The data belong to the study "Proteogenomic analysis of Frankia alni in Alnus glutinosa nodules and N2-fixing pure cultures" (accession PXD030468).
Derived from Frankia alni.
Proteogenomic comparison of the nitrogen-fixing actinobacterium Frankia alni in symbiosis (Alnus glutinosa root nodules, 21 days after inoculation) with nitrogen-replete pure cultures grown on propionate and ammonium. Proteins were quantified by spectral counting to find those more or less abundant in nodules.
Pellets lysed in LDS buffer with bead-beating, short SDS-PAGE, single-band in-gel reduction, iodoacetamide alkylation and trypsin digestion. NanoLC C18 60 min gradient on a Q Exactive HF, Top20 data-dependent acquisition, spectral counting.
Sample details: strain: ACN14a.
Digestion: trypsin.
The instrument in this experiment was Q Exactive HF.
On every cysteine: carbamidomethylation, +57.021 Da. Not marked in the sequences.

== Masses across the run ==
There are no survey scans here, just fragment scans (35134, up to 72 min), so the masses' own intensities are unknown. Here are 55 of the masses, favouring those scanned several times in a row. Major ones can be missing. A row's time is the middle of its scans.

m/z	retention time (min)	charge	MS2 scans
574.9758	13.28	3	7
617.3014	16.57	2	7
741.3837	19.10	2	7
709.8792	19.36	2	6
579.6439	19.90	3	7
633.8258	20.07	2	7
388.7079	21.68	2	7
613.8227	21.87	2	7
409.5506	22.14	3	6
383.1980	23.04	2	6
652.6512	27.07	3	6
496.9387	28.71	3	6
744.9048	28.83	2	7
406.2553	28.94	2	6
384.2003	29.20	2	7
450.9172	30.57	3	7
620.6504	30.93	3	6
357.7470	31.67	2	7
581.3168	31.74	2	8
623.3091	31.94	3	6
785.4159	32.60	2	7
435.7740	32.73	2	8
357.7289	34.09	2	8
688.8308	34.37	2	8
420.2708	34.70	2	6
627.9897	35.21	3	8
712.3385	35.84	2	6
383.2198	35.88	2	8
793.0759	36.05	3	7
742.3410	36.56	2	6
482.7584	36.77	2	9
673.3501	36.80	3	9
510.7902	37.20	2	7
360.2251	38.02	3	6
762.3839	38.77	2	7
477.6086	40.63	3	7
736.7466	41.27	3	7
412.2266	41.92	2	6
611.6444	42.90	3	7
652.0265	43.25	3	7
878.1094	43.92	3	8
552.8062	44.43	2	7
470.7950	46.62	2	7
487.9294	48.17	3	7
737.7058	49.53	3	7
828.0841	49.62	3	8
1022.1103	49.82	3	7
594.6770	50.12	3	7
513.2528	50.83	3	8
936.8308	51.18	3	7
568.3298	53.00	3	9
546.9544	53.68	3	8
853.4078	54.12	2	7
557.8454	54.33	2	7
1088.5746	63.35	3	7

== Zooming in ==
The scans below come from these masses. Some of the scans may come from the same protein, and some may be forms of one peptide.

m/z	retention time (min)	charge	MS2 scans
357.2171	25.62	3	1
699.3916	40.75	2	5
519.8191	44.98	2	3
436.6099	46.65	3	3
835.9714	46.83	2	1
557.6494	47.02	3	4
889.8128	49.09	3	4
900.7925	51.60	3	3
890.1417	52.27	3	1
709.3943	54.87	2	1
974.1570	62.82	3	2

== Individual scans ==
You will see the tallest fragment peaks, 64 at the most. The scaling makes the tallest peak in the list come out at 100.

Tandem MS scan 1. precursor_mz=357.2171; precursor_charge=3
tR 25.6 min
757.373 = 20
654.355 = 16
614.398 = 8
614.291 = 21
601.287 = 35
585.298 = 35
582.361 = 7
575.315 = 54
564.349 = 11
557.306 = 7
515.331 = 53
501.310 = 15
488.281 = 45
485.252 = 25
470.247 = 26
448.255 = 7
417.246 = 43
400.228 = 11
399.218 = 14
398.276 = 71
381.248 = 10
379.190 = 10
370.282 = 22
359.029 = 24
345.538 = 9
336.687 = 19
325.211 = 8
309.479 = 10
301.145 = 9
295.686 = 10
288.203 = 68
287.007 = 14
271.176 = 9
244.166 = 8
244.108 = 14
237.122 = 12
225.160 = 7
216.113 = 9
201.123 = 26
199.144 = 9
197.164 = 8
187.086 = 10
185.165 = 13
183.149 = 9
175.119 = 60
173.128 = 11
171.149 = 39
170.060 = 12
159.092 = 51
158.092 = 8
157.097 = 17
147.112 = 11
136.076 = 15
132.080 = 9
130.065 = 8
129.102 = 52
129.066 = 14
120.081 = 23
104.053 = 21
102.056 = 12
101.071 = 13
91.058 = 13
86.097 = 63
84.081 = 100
Candidate peptides:
- KLGVPSAEIR	0.99
Marked peaks:
| m/z | ion |
|---|---|
| 84.081 | immonium K-17 |
| 398.276 | b4 |
| 288.203 | y2 |
| 86.097 | immonium L/I |
| 175.119 | y1 |
| 575.315 | y5 |
| 488.281 | y4 |
| 417.246 | y3 |
| 370.282 | a4 |
| 336.687 | y6^2 |
| 654.355 | y6-18 |
| 102.056 | immonium E |
| 564.349 | b6-18 |
| 381.248 | b4-17 |
| 271.176 | y2-17 |
| 158.092 | y1-17 |
| 582.361 | b6 |
| 225.160 | b2-17 |
| 557.306 | y5-18 |

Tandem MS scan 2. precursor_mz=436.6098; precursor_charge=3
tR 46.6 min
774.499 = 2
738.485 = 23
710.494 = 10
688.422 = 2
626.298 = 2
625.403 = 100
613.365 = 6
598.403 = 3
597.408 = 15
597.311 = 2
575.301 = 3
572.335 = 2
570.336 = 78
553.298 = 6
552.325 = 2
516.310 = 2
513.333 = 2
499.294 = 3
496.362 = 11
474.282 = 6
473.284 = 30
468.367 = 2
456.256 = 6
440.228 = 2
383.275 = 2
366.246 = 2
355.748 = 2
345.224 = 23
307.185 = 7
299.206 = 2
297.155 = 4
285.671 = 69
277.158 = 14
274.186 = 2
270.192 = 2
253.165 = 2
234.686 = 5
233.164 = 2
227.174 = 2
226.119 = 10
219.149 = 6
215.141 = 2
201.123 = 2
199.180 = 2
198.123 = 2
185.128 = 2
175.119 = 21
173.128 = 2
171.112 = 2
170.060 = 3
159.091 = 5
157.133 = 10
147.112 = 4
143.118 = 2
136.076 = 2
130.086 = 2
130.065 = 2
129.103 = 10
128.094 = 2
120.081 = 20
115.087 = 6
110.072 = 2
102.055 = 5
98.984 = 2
Candidate peptides:
- LRLLEIPQAVR	0.99
Marked peaks:
| m/z | ion |
|---|---|
| 625.403 | b5 |
| 570.336 | y5 |
| 285.671 | y5^2 |
| 473.284 | y4 |
| 345.224 | y3 |
| 738.485 | b6 |
| 175.119 | y1 |
| 597.408 | a5 |
| 277.158 | y5-17^2 |
| 496.362 | b4 |
| 710.494 | a6 |
| 226.119 | internal PQ |
| 456.256 | y4-17 |
| 102.055 | immonium E |
| 297.155 | internal PQA |
| 143.118 | internal AV-28 |
| 270.192 | b2 |
| 468.367 | a4 |
| 253.165 | b2-17 |
| 383.275 | b3 |
| 274.186 | y2 |
| 199.180 | internal LL-28 |
| 171.112 | internal AV |
| 227.174 | internal LL |
| 198.123 | internal PQ-28 |
| 366.246 | b3-17 |

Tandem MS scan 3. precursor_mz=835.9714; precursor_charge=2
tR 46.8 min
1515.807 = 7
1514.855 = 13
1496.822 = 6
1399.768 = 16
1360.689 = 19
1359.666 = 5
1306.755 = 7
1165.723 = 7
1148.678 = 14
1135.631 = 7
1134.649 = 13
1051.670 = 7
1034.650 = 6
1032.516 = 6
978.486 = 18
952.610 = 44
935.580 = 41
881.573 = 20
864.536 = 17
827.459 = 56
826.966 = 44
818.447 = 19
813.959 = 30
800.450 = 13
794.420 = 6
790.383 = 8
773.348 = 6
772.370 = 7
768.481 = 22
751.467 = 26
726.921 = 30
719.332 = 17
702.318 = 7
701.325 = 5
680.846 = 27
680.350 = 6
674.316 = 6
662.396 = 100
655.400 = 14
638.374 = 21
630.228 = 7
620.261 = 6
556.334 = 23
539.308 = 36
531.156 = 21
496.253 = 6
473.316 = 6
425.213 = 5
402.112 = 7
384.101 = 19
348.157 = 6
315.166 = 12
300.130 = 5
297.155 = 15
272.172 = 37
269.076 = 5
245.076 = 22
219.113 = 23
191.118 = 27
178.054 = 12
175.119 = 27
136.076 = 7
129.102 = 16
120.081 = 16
Candidate peptides:
- AFEGTNVALLVGARPR	0.99
Marked peaks:
| m/z | ion |
|---|---|
| 662.396 | y13^2 |
| 827.459 | p-17^2 |
| 826.966 | p-18^2 |
| 952.610 | y9 |
| 935.580 | y9-17 |
| 272.172 | y2 |
| 539.308 | y5-17 |
| 726.921 | y14^2 |
| 175.119 | y1 |
| 191.118 | a2 |
| 751.467 | y7-17 |
| 556.334 | y5 |
| 219.113 | b2 |
| 768.481 | y7 |
| 638.374 | y6-17 |
| 881.573 | y8 |
| 719.332 | b7 |
| 864.536 | y8-17 |
| 120.081 | immonium F |
| 1399.768 | b14 |
| 297.155 | internal TNV-18 |
| 655.400 | y6 |
| 1148.678 | y11-17 |
| 800.450 | y15^2 |
| 315.166 | internal TNV |
| 790.383 | b8 |
| 1051.670 | y10 |
| 1165.723 | y11 |
| 772.370 | b8-18 |
| 1306.755 | y13-17 |
| 702.318 | b7-17 |
| 620.261 | b6 |
| 773.348 | b8-17 |
| 1034.650 | y10-17 |
| 1496.822 | b15 |
| 348.157 | b3 |
| 701.325 | b7-18 |

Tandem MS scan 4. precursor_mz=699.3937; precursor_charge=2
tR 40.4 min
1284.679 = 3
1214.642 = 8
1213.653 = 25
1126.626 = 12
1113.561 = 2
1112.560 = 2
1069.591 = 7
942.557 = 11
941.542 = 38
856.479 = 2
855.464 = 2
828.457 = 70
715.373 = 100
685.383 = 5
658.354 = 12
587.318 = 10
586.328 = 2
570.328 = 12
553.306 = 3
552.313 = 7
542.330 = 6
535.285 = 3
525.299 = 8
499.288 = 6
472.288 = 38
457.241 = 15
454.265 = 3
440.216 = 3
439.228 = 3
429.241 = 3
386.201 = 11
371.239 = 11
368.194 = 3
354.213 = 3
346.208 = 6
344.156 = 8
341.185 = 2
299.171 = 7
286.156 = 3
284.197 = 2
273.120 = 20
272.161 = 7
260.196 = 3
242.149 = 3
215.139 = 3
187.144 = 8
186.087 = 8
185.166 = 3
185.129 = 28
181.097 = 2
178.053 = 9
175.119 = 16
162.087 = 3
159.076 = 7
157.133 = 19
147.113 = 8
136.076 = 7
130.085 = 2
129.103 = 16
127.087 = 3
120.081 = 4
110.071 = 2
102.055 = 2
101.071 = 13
Candidate peptides:
- IASGQLLGADTPVR	0.99
Marked peaks:
| m/z | ion |
|---|---|
| 715.373 | y7 |
| 828.457 | y8 |
| 941.542 | y9 |
| 472.288 | y4 |
| 185.129 | b2 |
| 1213.653 | y12 |
| 273.120 | internal SGQ |
| 157.133 | a2 |
| 175.119 | y1 |
| 457.241 | b5 |
| 101.071 | immonium Q |
| 1126.626 | y11 |
| 570.328 | b6 |
| 658.354 | y6 |
| 371.239 | y3 |
| 386.201 | internal SGQL |
| 587.318 | y5 |
| 344.156 | internal ASGQ |
| 186.087 | internal GQ |
| 552.313 | b6-18 |
| 272.161 | b3 |
| 299.171 | internal GQL |
| 1069.591 | y10 |
| 159.076 | internal AS |
| 542.330 | a6 |
| 440.216 | b5-17 |
| 439.228 | b5-18 |
| 242.149 | internal QL |
| 354.213 | y3-17 |
| 284.197 | internal LLG |

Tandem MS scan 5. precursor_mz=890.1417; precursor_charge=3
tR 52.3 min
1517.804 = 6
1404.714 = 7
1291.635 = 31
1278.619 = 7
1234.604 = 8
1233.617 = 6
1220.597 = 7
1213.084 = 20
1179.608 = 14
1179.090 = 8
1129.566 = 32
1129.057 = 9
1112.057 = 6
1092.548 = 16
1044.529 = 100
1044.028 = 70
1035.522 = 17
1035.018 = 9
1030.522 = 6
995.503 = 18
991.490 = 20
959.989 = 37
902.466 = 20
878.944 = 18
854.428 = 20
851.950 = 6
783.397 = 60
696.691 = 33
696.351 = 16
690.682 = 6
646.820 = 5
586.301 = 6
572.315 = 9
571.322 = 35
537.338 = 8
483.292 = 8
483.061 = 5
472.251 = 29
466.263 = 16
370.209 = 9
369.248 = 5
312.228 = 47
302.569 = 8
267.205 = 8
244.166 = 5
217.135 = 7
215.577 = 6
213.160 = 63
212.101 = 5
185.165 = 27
Candidate peptides:
- VLVVGNPAN(deam)TNALIAQTHAPDVPAER	0.95
Marked peaks:
| m/z | ion |
|---|---|
| 1044.529 | y20^2 13C |
| 1044.028 | y20^2 |
| 213.160 | b2 |
| 783.397 | y7 |
| 312.228 | b3 |
| 959.989 | y18^2 |
| 571.322 | y5 |
| 1129.566 | y22^2 |
| 1291.635 | y12 |
| 472.251 | y4 |
| 185.165 | a2 |
| 854.428 | y8 |
| 991.490 | y9 |
| 902.466 | y17^2 |
| 995.503 | y19^2 |
| 1035.522 | y20-17^2 |
| 1092.548 | y10 |
| 1035.018 | y20-18^2 |
| 370.209 | internal VVGN |
| 1179.090 | y23^2 |
| 1404.714 | y13 |
| 1220.597 | y11 |
| 851.950 | y16^2 |
| 1517.804 | y14 |
| 369.248 | internal LVVG |
| 212.101 | internal NP |

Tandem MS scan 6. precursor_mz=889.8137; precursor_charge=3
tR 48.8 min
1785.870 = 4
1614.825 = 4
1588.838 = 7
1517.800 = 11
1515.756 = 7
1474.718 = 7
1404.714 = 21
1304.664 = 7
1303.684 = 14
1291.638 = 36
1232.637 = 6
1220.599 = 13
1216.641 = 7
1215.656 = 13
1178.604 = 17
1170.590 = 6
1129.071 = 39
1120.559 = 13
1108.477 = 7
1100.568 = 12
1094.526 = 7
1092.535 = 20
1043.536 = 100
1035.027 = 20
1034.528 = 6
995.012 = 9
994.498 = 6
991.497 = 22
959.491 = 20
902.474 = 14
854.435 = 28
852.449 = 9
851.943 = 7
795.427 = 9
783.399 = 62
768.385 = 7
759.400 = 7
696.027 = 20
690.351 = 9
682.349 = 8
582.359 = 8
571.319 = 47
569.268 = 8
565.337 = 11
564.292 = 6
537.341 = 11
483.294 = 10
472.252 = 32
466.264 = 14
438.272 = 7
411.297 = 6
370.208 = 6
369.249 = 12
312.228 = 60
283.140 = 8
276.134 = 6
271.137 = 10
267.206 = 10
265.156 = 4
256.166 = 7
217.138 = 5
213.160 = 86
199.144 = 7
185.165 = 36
Relative to scan 5, the neutral mass is about 0.98 Da lighter. Shared peaks include that scan's y9, y10, y11, y12, y13, y14, y16^2 and y17^2. Moved by the same mass, divided by the ion's charge: that scan's y18^2 to 959.491, y19^2 to 995.012, y20^2 to 1043.536, y22^2 to 1129.071, y23^2 to 1178.604.
Candidate peptides:
- VLVVGNPANTNALIAQTHAPDVPAER	0.99
Marked peaks:
| m/z | ion |
|---|---|
| 1043.536 | y20^2 |
| 213.160 | b2 |
| 783.399 | y7 |
| 312.228 | b3 |
| 571.319 | y5 |
| 1129.071 | y22^2 |
| 1291.638 | y12 |
| 185.165 | a2 |
| 472.252 | y4 |
| 854.435 | y8 |
| 991.497 | y9 |
| 1404.714 | y13 |
| 959.491 | y18^2 |
| 1092.535 | y10 |
| 1035.027 | y20-17^2 |
| 1178.604 | y23^2 |
| 902.474 | y17^2 |
| 1120.559 | y22-17^2 |
| 1220.599 | y11 |
| 1100.568 | y21^2 |
| 369.249 | internal LVVG |
| 1517.800 | y14 |
| 565.337 | b6-17 |
| 271.137 | internal VGN |
| 995.012 | y19^2 |
| 852.449 | y16^2 13C |
| 569.268 | internal PANTNA |
| 283.140 | internal NPA |
| 582.359 | b6 |
| 199.144 | internal VV |
| 759.400 | y14^2 |
| 1588.838 | y15 |
| 851.943 | y16^2 |
| 256.166 | internal VVG |
| 411.297 | b4 |
| 1034.528 | y20-18^2 |
| 370.208 | internal VVGN |

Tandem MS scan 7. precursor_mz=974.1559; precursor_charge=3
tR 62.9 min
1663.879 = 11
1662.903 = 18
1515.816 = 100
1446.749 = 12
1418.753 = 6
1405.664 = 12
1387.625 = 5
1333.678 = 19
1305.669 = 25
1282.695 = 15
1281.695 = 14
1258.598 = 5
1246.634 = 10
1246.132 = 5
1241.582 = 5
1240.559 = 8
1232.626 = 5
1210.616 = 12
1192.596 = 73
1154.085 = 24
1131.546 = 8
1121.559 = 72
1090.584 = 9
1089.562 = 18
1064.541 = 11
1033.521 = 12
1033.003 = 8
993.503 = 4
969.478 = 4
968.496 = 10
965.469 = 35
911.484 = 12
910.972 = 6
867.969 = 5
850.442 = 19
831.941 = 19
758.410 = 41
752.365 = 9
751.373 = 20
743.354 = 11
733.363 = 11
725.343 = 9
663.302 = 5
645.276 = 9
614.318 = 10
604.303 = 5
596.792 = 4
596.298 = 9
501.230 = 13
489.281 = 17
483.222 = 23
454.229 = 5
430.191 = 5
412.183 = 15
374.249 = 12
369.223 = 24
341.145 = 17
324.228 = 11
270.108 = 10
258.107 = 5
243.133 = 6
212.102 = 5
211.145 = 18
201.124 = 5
Candidate peptides:
- AAEGTALELEDSAFPLLAGVDVFDDAKR	0.99
Marked peaks:
| m/z | ion |
|---|---|
| 1515.816 | y14 |
| 1192.596 | y11 |
| 1121.559 | y10 |
| 758.410 | y14^2 |
| 965.469 | y8 |
| 1305.669 | y12 |
| 1154.085 | y21^2 |
| 483.222 | b6-18 |
| 751.373 | y6 |
| 850.442 | y7 |
| 831.941 | y15^2 |
| 1089.562 | y20^2 |
| 211.145 | internal PL |
| 1662.903 | y15 |
| 489.281 | y4 |
| 412.183 | b5-18 |
| 501.230 | b6 |
| 1210.616 | y22^2 |
| 374.249 | y3 |
| 1405.664 | b14 |
| 324.228 | internal PLL |
| 1064.541 | y9 |
| 743.354 | b8 |
| 733.363 | y6-18 |
| 614.318 | b7 |
| 1246.634 | y23^2 13C |
| 968.496 | y18^2 |
| 725.343 | b8-18 |
| 596.298 | b7-18 |
| 1033.003 | y19^2 |
| 1240.559 | b13-18 |
| 910.972 | y17^2 |
| 243.133 | internal LE |
| 1418.753 | y13 |
| 430.191 | b5 |
| 1258.598 | b13 |
| 258.107 | internal AEG |
| 1246.132 | y23^2 |
| 1387.625 | b14-18 |
| 604.303 | y5 |
| 596.792 | y11^2 |

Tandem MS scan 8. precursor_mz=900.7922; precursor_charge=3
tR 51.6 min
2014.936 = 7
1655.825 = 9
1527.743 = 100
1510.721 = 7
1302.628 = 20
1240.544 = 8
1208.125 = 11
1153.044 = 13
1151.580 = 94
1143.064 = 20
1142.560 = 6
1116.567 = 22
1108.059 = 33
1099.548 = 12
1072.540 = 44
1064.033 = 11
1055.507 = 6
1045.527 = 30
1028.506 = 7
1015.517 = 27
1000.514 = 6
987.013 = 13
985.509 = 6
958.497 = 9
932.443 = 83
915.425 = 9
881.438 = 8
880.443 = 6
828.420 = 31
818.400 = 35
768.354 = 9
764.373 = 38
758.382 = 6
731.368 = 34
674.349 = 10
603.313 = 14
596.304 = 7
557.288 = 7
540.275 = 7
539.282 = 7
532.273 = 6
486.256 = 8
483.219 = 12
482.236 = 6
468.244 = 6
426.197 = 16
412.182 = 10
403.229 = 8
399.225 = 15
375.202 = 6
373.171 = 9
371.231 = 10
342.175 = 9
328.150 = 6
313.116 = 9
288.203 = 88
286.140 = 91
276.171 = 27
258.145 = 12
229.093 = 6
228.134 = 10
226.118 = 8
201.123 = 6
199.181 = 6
Candidate peptides:
- GDLLSANGGIFKPQGEAINSGAAEDIR	0.99
Marked peaks:
| m/z | ion |
|---|---|
| 1527.743 | y15 |
| 1151.580 | y23^2 |
| 286.140 | b3 |
| 288.203 | y2 |
| 932.443 | y9 |
| 1072.540 | y21^2 |
| 764.373 | y15^2 |
| 818.400 | y8 |
| 731.368 | y7 |
| 1108.059 | y22^2 |
| 828.420 | b17^2 |
| 1045.527 | b11 |
| 276.171 | internal FK |
| 1015.517 | y20^2 |
| 1116.567 | y11 |
| 1143.064 | y23-17^2 |
| 1302.628 | y13 |
| 399.225 | b4 |
| 603.313 | y5 |
| 987.013 | y19^2 |
| 1099.548 | y11-17 |
| 258.145 | a3 |
| 483.219 | internal PQGEA |
| 1208.125 | y24^2 |
| 1064.033 | y21-17^2 |
| 674.349 | y6 |
| 371.231 | a4 |
| 412.182 | internal PQGE |
| 228.134 | internal IN |
| 915.425 | y9-17 |
| 1655.825 | b17 |
| 342.175 | internal NGGI |
| 958.497 | y18^2 |
| 768.354 | b9-17 |
| 403.229 | y3 |
| 486.256 | b5 |
| 881.438 | b10-17 |
| 226.118 | internal PQ |
| 596.304 | internal PQGEAI |
| 1510.721 | y15-17 |
| 539.282 | b6-18 |
| 1028.506 | b11-17 |
| 557.288 | b6 |
| 1142.560 | y23-18^2 |
| 985.509 | b20^2 |
| 532.273 | y4 |
| 468.244 | b5-18 |
| 201.123 | internal LS |
| 229.093 | internal NGG |
| 880.443 | b10-18 |
| 375.202 | internal GGIF |

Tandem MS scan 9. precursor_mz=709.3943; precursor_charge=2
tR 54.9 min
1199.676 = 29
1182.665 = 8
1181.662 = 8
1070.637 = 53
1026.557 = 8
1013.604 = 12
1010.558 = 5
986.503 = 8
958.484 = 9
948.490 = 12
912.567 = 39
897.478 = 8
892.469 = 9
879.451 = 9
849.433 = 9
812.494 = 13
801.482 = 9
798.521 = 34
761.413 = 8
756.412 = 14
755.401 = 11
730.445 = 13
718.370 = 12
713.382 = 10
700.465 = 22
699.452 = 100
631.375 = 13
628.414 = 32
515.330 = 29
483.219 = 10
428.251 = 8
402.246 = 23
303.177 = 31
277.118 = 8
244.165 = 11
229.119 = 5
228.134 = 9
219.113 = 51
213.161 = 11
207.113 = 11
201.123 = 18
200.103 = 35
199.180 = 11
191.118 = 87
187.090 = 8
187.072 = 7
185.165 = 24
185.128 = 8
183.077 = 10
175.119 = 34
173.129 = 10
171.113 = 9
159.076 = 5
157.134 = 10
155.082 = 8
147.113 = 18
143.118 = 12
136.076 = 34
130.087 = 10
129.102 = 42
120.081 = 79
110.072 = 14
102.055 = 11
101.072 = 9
Relative to scan 3, this peptide measures about 253.15 Da lighter. Recurring here: scan 3's b2 and y1. Moved by the same mass: scan 3's y5 to 303.177 (y3 here), y6 to 402.246 (y4 here), y7 to 515.330 (y5 here), y8 to 628.414 (y6 here), y9 to 699.452 (y7 here).
Candidate peptides:
- AFEGTNVALLVGAR	0.99
Marked peaks:
| m/z | ion |
|---|---|
| 699.452 | y7 |
| 191.118 | a2 |
| 120.081 | immonium F |
| 1070.637 | y11 |
| 219.113 | b2 |
| 912.567 | y9 |
| 175.119 | y1 |
| 798.521 | y8 |
| 628.414 | y6 |
| 303.177 | y3 |
| 515.330 | y5 |
| 1199.676 | y12 |
| 185.165 | internal LV-28 |
| 402.246 | y4 |
| 143.118 | internal VA-28 |
| 1013.604 | y10 |
| 102.055 | immonium E |
| 213.161 | internal LV |
| 157.134 | internal AL-28 |
| 228.134 | internal VGA |
| 171.113 | internal VA |
| 277.118 | internal FE |
| 185.128 | internal AL |
| 1182.665 | y12-18 13C |
| 1181.662 | y12-18 |
| 187.072 | internal EG |
| 159.076 | internal GT |

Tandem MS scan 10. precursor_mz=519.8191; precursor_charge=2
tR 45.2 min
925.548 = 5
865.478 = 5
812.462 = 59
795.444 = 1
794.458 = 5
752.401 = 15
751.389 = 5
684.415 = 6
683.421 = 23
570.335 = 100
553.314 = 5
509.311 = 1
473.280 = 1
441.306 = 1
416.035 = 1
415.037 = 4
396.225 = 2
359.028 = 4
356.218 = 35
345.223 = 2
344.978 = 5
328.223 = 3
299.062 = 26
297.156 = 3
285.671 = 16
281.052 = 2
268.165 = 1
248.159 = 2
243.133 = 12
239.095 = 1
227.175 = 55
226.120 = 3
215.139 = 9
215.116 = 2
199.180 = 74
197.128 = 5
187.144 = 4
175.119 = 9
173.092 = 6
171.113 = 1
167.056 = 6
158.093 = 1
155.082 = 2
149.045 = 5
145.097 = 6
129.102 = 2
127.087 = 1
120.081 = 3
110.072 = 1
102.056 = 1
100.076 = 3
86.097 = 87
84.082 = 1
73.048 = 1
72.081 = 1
Compared with scan 2, this peptide measures about 269.18 Da lighter. Recurring here: scan 2's y1, y3, y4, y5 and y5^2. Shifted by that mass: scan 2's b4 to 227.175 (b2 here), b5 to 356.218 (b3 here).
Candidate peptides:
- LLEIPQAVR	0.99
Marked peaks:
| m/z | ion |
|---|---|
| 570.335 | y5 |
| 86.097 | immonium L/I |
| 199.180 | a2 |
| 812.462 | y7 |
| 227.175 | b2 |
| 356.218 | b3 |
| 683.421 | y6 |
| 285.671 | y5^2 |
| 243.133 | internal LE |
| 215.139 | internal LE-28 |
| 175.119 | y1 |
| 553.314 | y5-17 |
| 925.548 | y8 |
| 794.458 | y7-18 |
| 328.223 | a3 |
| 226.120 | internal PQ |
| 297.156 | internal PQA |
| 345.223 | y3 |
| 396.225 | internal PQAV |
| 72.081 | immonium V |
| 102.056 | immonium E |
| 473.280 | y4 |
| 171.113 | internal AV |
| 158.093 | y1-17 |

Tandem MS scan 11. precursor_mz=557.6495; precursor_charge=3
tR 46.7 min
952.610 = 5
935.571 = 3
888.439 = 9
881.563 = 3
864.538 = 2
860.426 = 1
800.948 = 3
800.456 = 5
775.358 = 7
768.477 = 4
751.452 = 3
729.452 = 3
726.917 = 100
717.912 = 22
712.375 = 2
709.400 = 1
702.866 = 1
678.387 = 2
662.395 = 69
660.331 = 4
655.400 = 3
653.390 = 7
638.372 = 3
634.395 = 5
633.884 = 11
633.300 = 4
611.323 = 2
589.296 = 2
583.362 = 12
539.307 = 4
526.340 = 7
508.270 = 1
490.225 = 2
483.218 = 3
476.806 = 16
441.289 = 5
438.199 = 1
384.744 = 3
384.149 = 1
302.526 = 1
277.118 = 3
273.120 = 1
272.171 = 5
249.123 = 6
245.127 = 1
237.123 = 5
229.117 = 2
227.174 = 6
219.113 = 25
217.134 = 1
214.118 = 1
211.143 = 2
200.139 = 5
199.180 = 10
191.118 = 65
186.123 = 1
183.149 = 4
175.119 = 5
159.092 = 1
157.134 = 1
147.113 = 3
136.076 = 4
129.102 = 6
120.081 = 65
Same neutral mass as scan 3, in a different charge state and at about the same time. Recurring here: that scan's y2, y6, y7, y8, y9, y13^2, y14^2 and y15^2.
Candidate peptides:
- AFEGTNVALLVGARPR	0.99
Marked peaks:
| m/z | ion |
|---|---|
| 726.917 | y14^2 |
| 662.395 | y13^2 |
| 191.118 | a2 |
| 120.081 | immonium F |
| 219.113 | b2 |
| 717.912 | y14-18^2 |
| 476.806 | y9^2 |
| 583.362 | y11^2 |
| 633.884 | y12^2 |
| 199.180 | internal LL-28 |
| 526.340 | y10^2 |
| 653.390 | y13-18^2 |
| 227.174 | internal LL |
| 249.123 | internal FE-28 |
| 175.119 | y1 |
| 272.171 | y2 |
| 800.456 | y15^2 |
| 441.289 | y8^2 |
| 952.610 | y9 |
| 539.307 | y5-17 |
| 768.477 | y7 |
| 655.400 | y6 |
| 638.372 | y6-17 |
| 277.118 | internal FE |
| 751.452 | y7-17 |
| 881.563 | y8 |
| 935.571 | y9-17 |
| 384.744 | y7^2 |
| 864.538 | y8-17 |
| 186.123 | internal NV-28 |
| 273.120 | internal GTN |
| 214.118 | internal NV |

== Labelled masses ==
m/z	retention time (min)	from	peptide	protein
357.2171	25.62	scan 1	KLGVPSAEIR	mdh
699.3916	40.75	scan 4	IASGQLLGADTPVR	mdh
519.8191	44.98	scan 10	LLEIPQAVR	mdh
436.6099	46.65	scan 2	LRLLEIPQAVR	mdh
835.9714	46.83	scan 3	AFEGTNVALLVGARPR	mdh
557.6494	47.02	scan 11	AFEGTNVALLVGARPR	mdh
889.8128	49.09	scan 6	VLVVGNPANTNALIAQTHAPDVPAER	mdh
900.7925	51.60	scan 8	GDLLSANGGIFKPQGEAINSGAAEDIR	mdh
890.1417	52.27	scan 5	VLVVGNPAN(deam)TNALIAQTHAPDVPAER	mdh
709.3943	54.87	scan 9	AFEGTNVALLVGAR	mdh
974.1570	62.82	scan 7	AAEGTALELEDSAFPLLAGVDVFDDAKR	mdh

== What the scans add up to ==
- Scans 1, 2, 3, 4, 5, 6, 7, 8, 9, 10 and 11: 9 peptides of Malate dehydrogenase (mdh, Q0RE66). These scans cover residues 25-93, 100-152 and 171-180 of its 329 residues.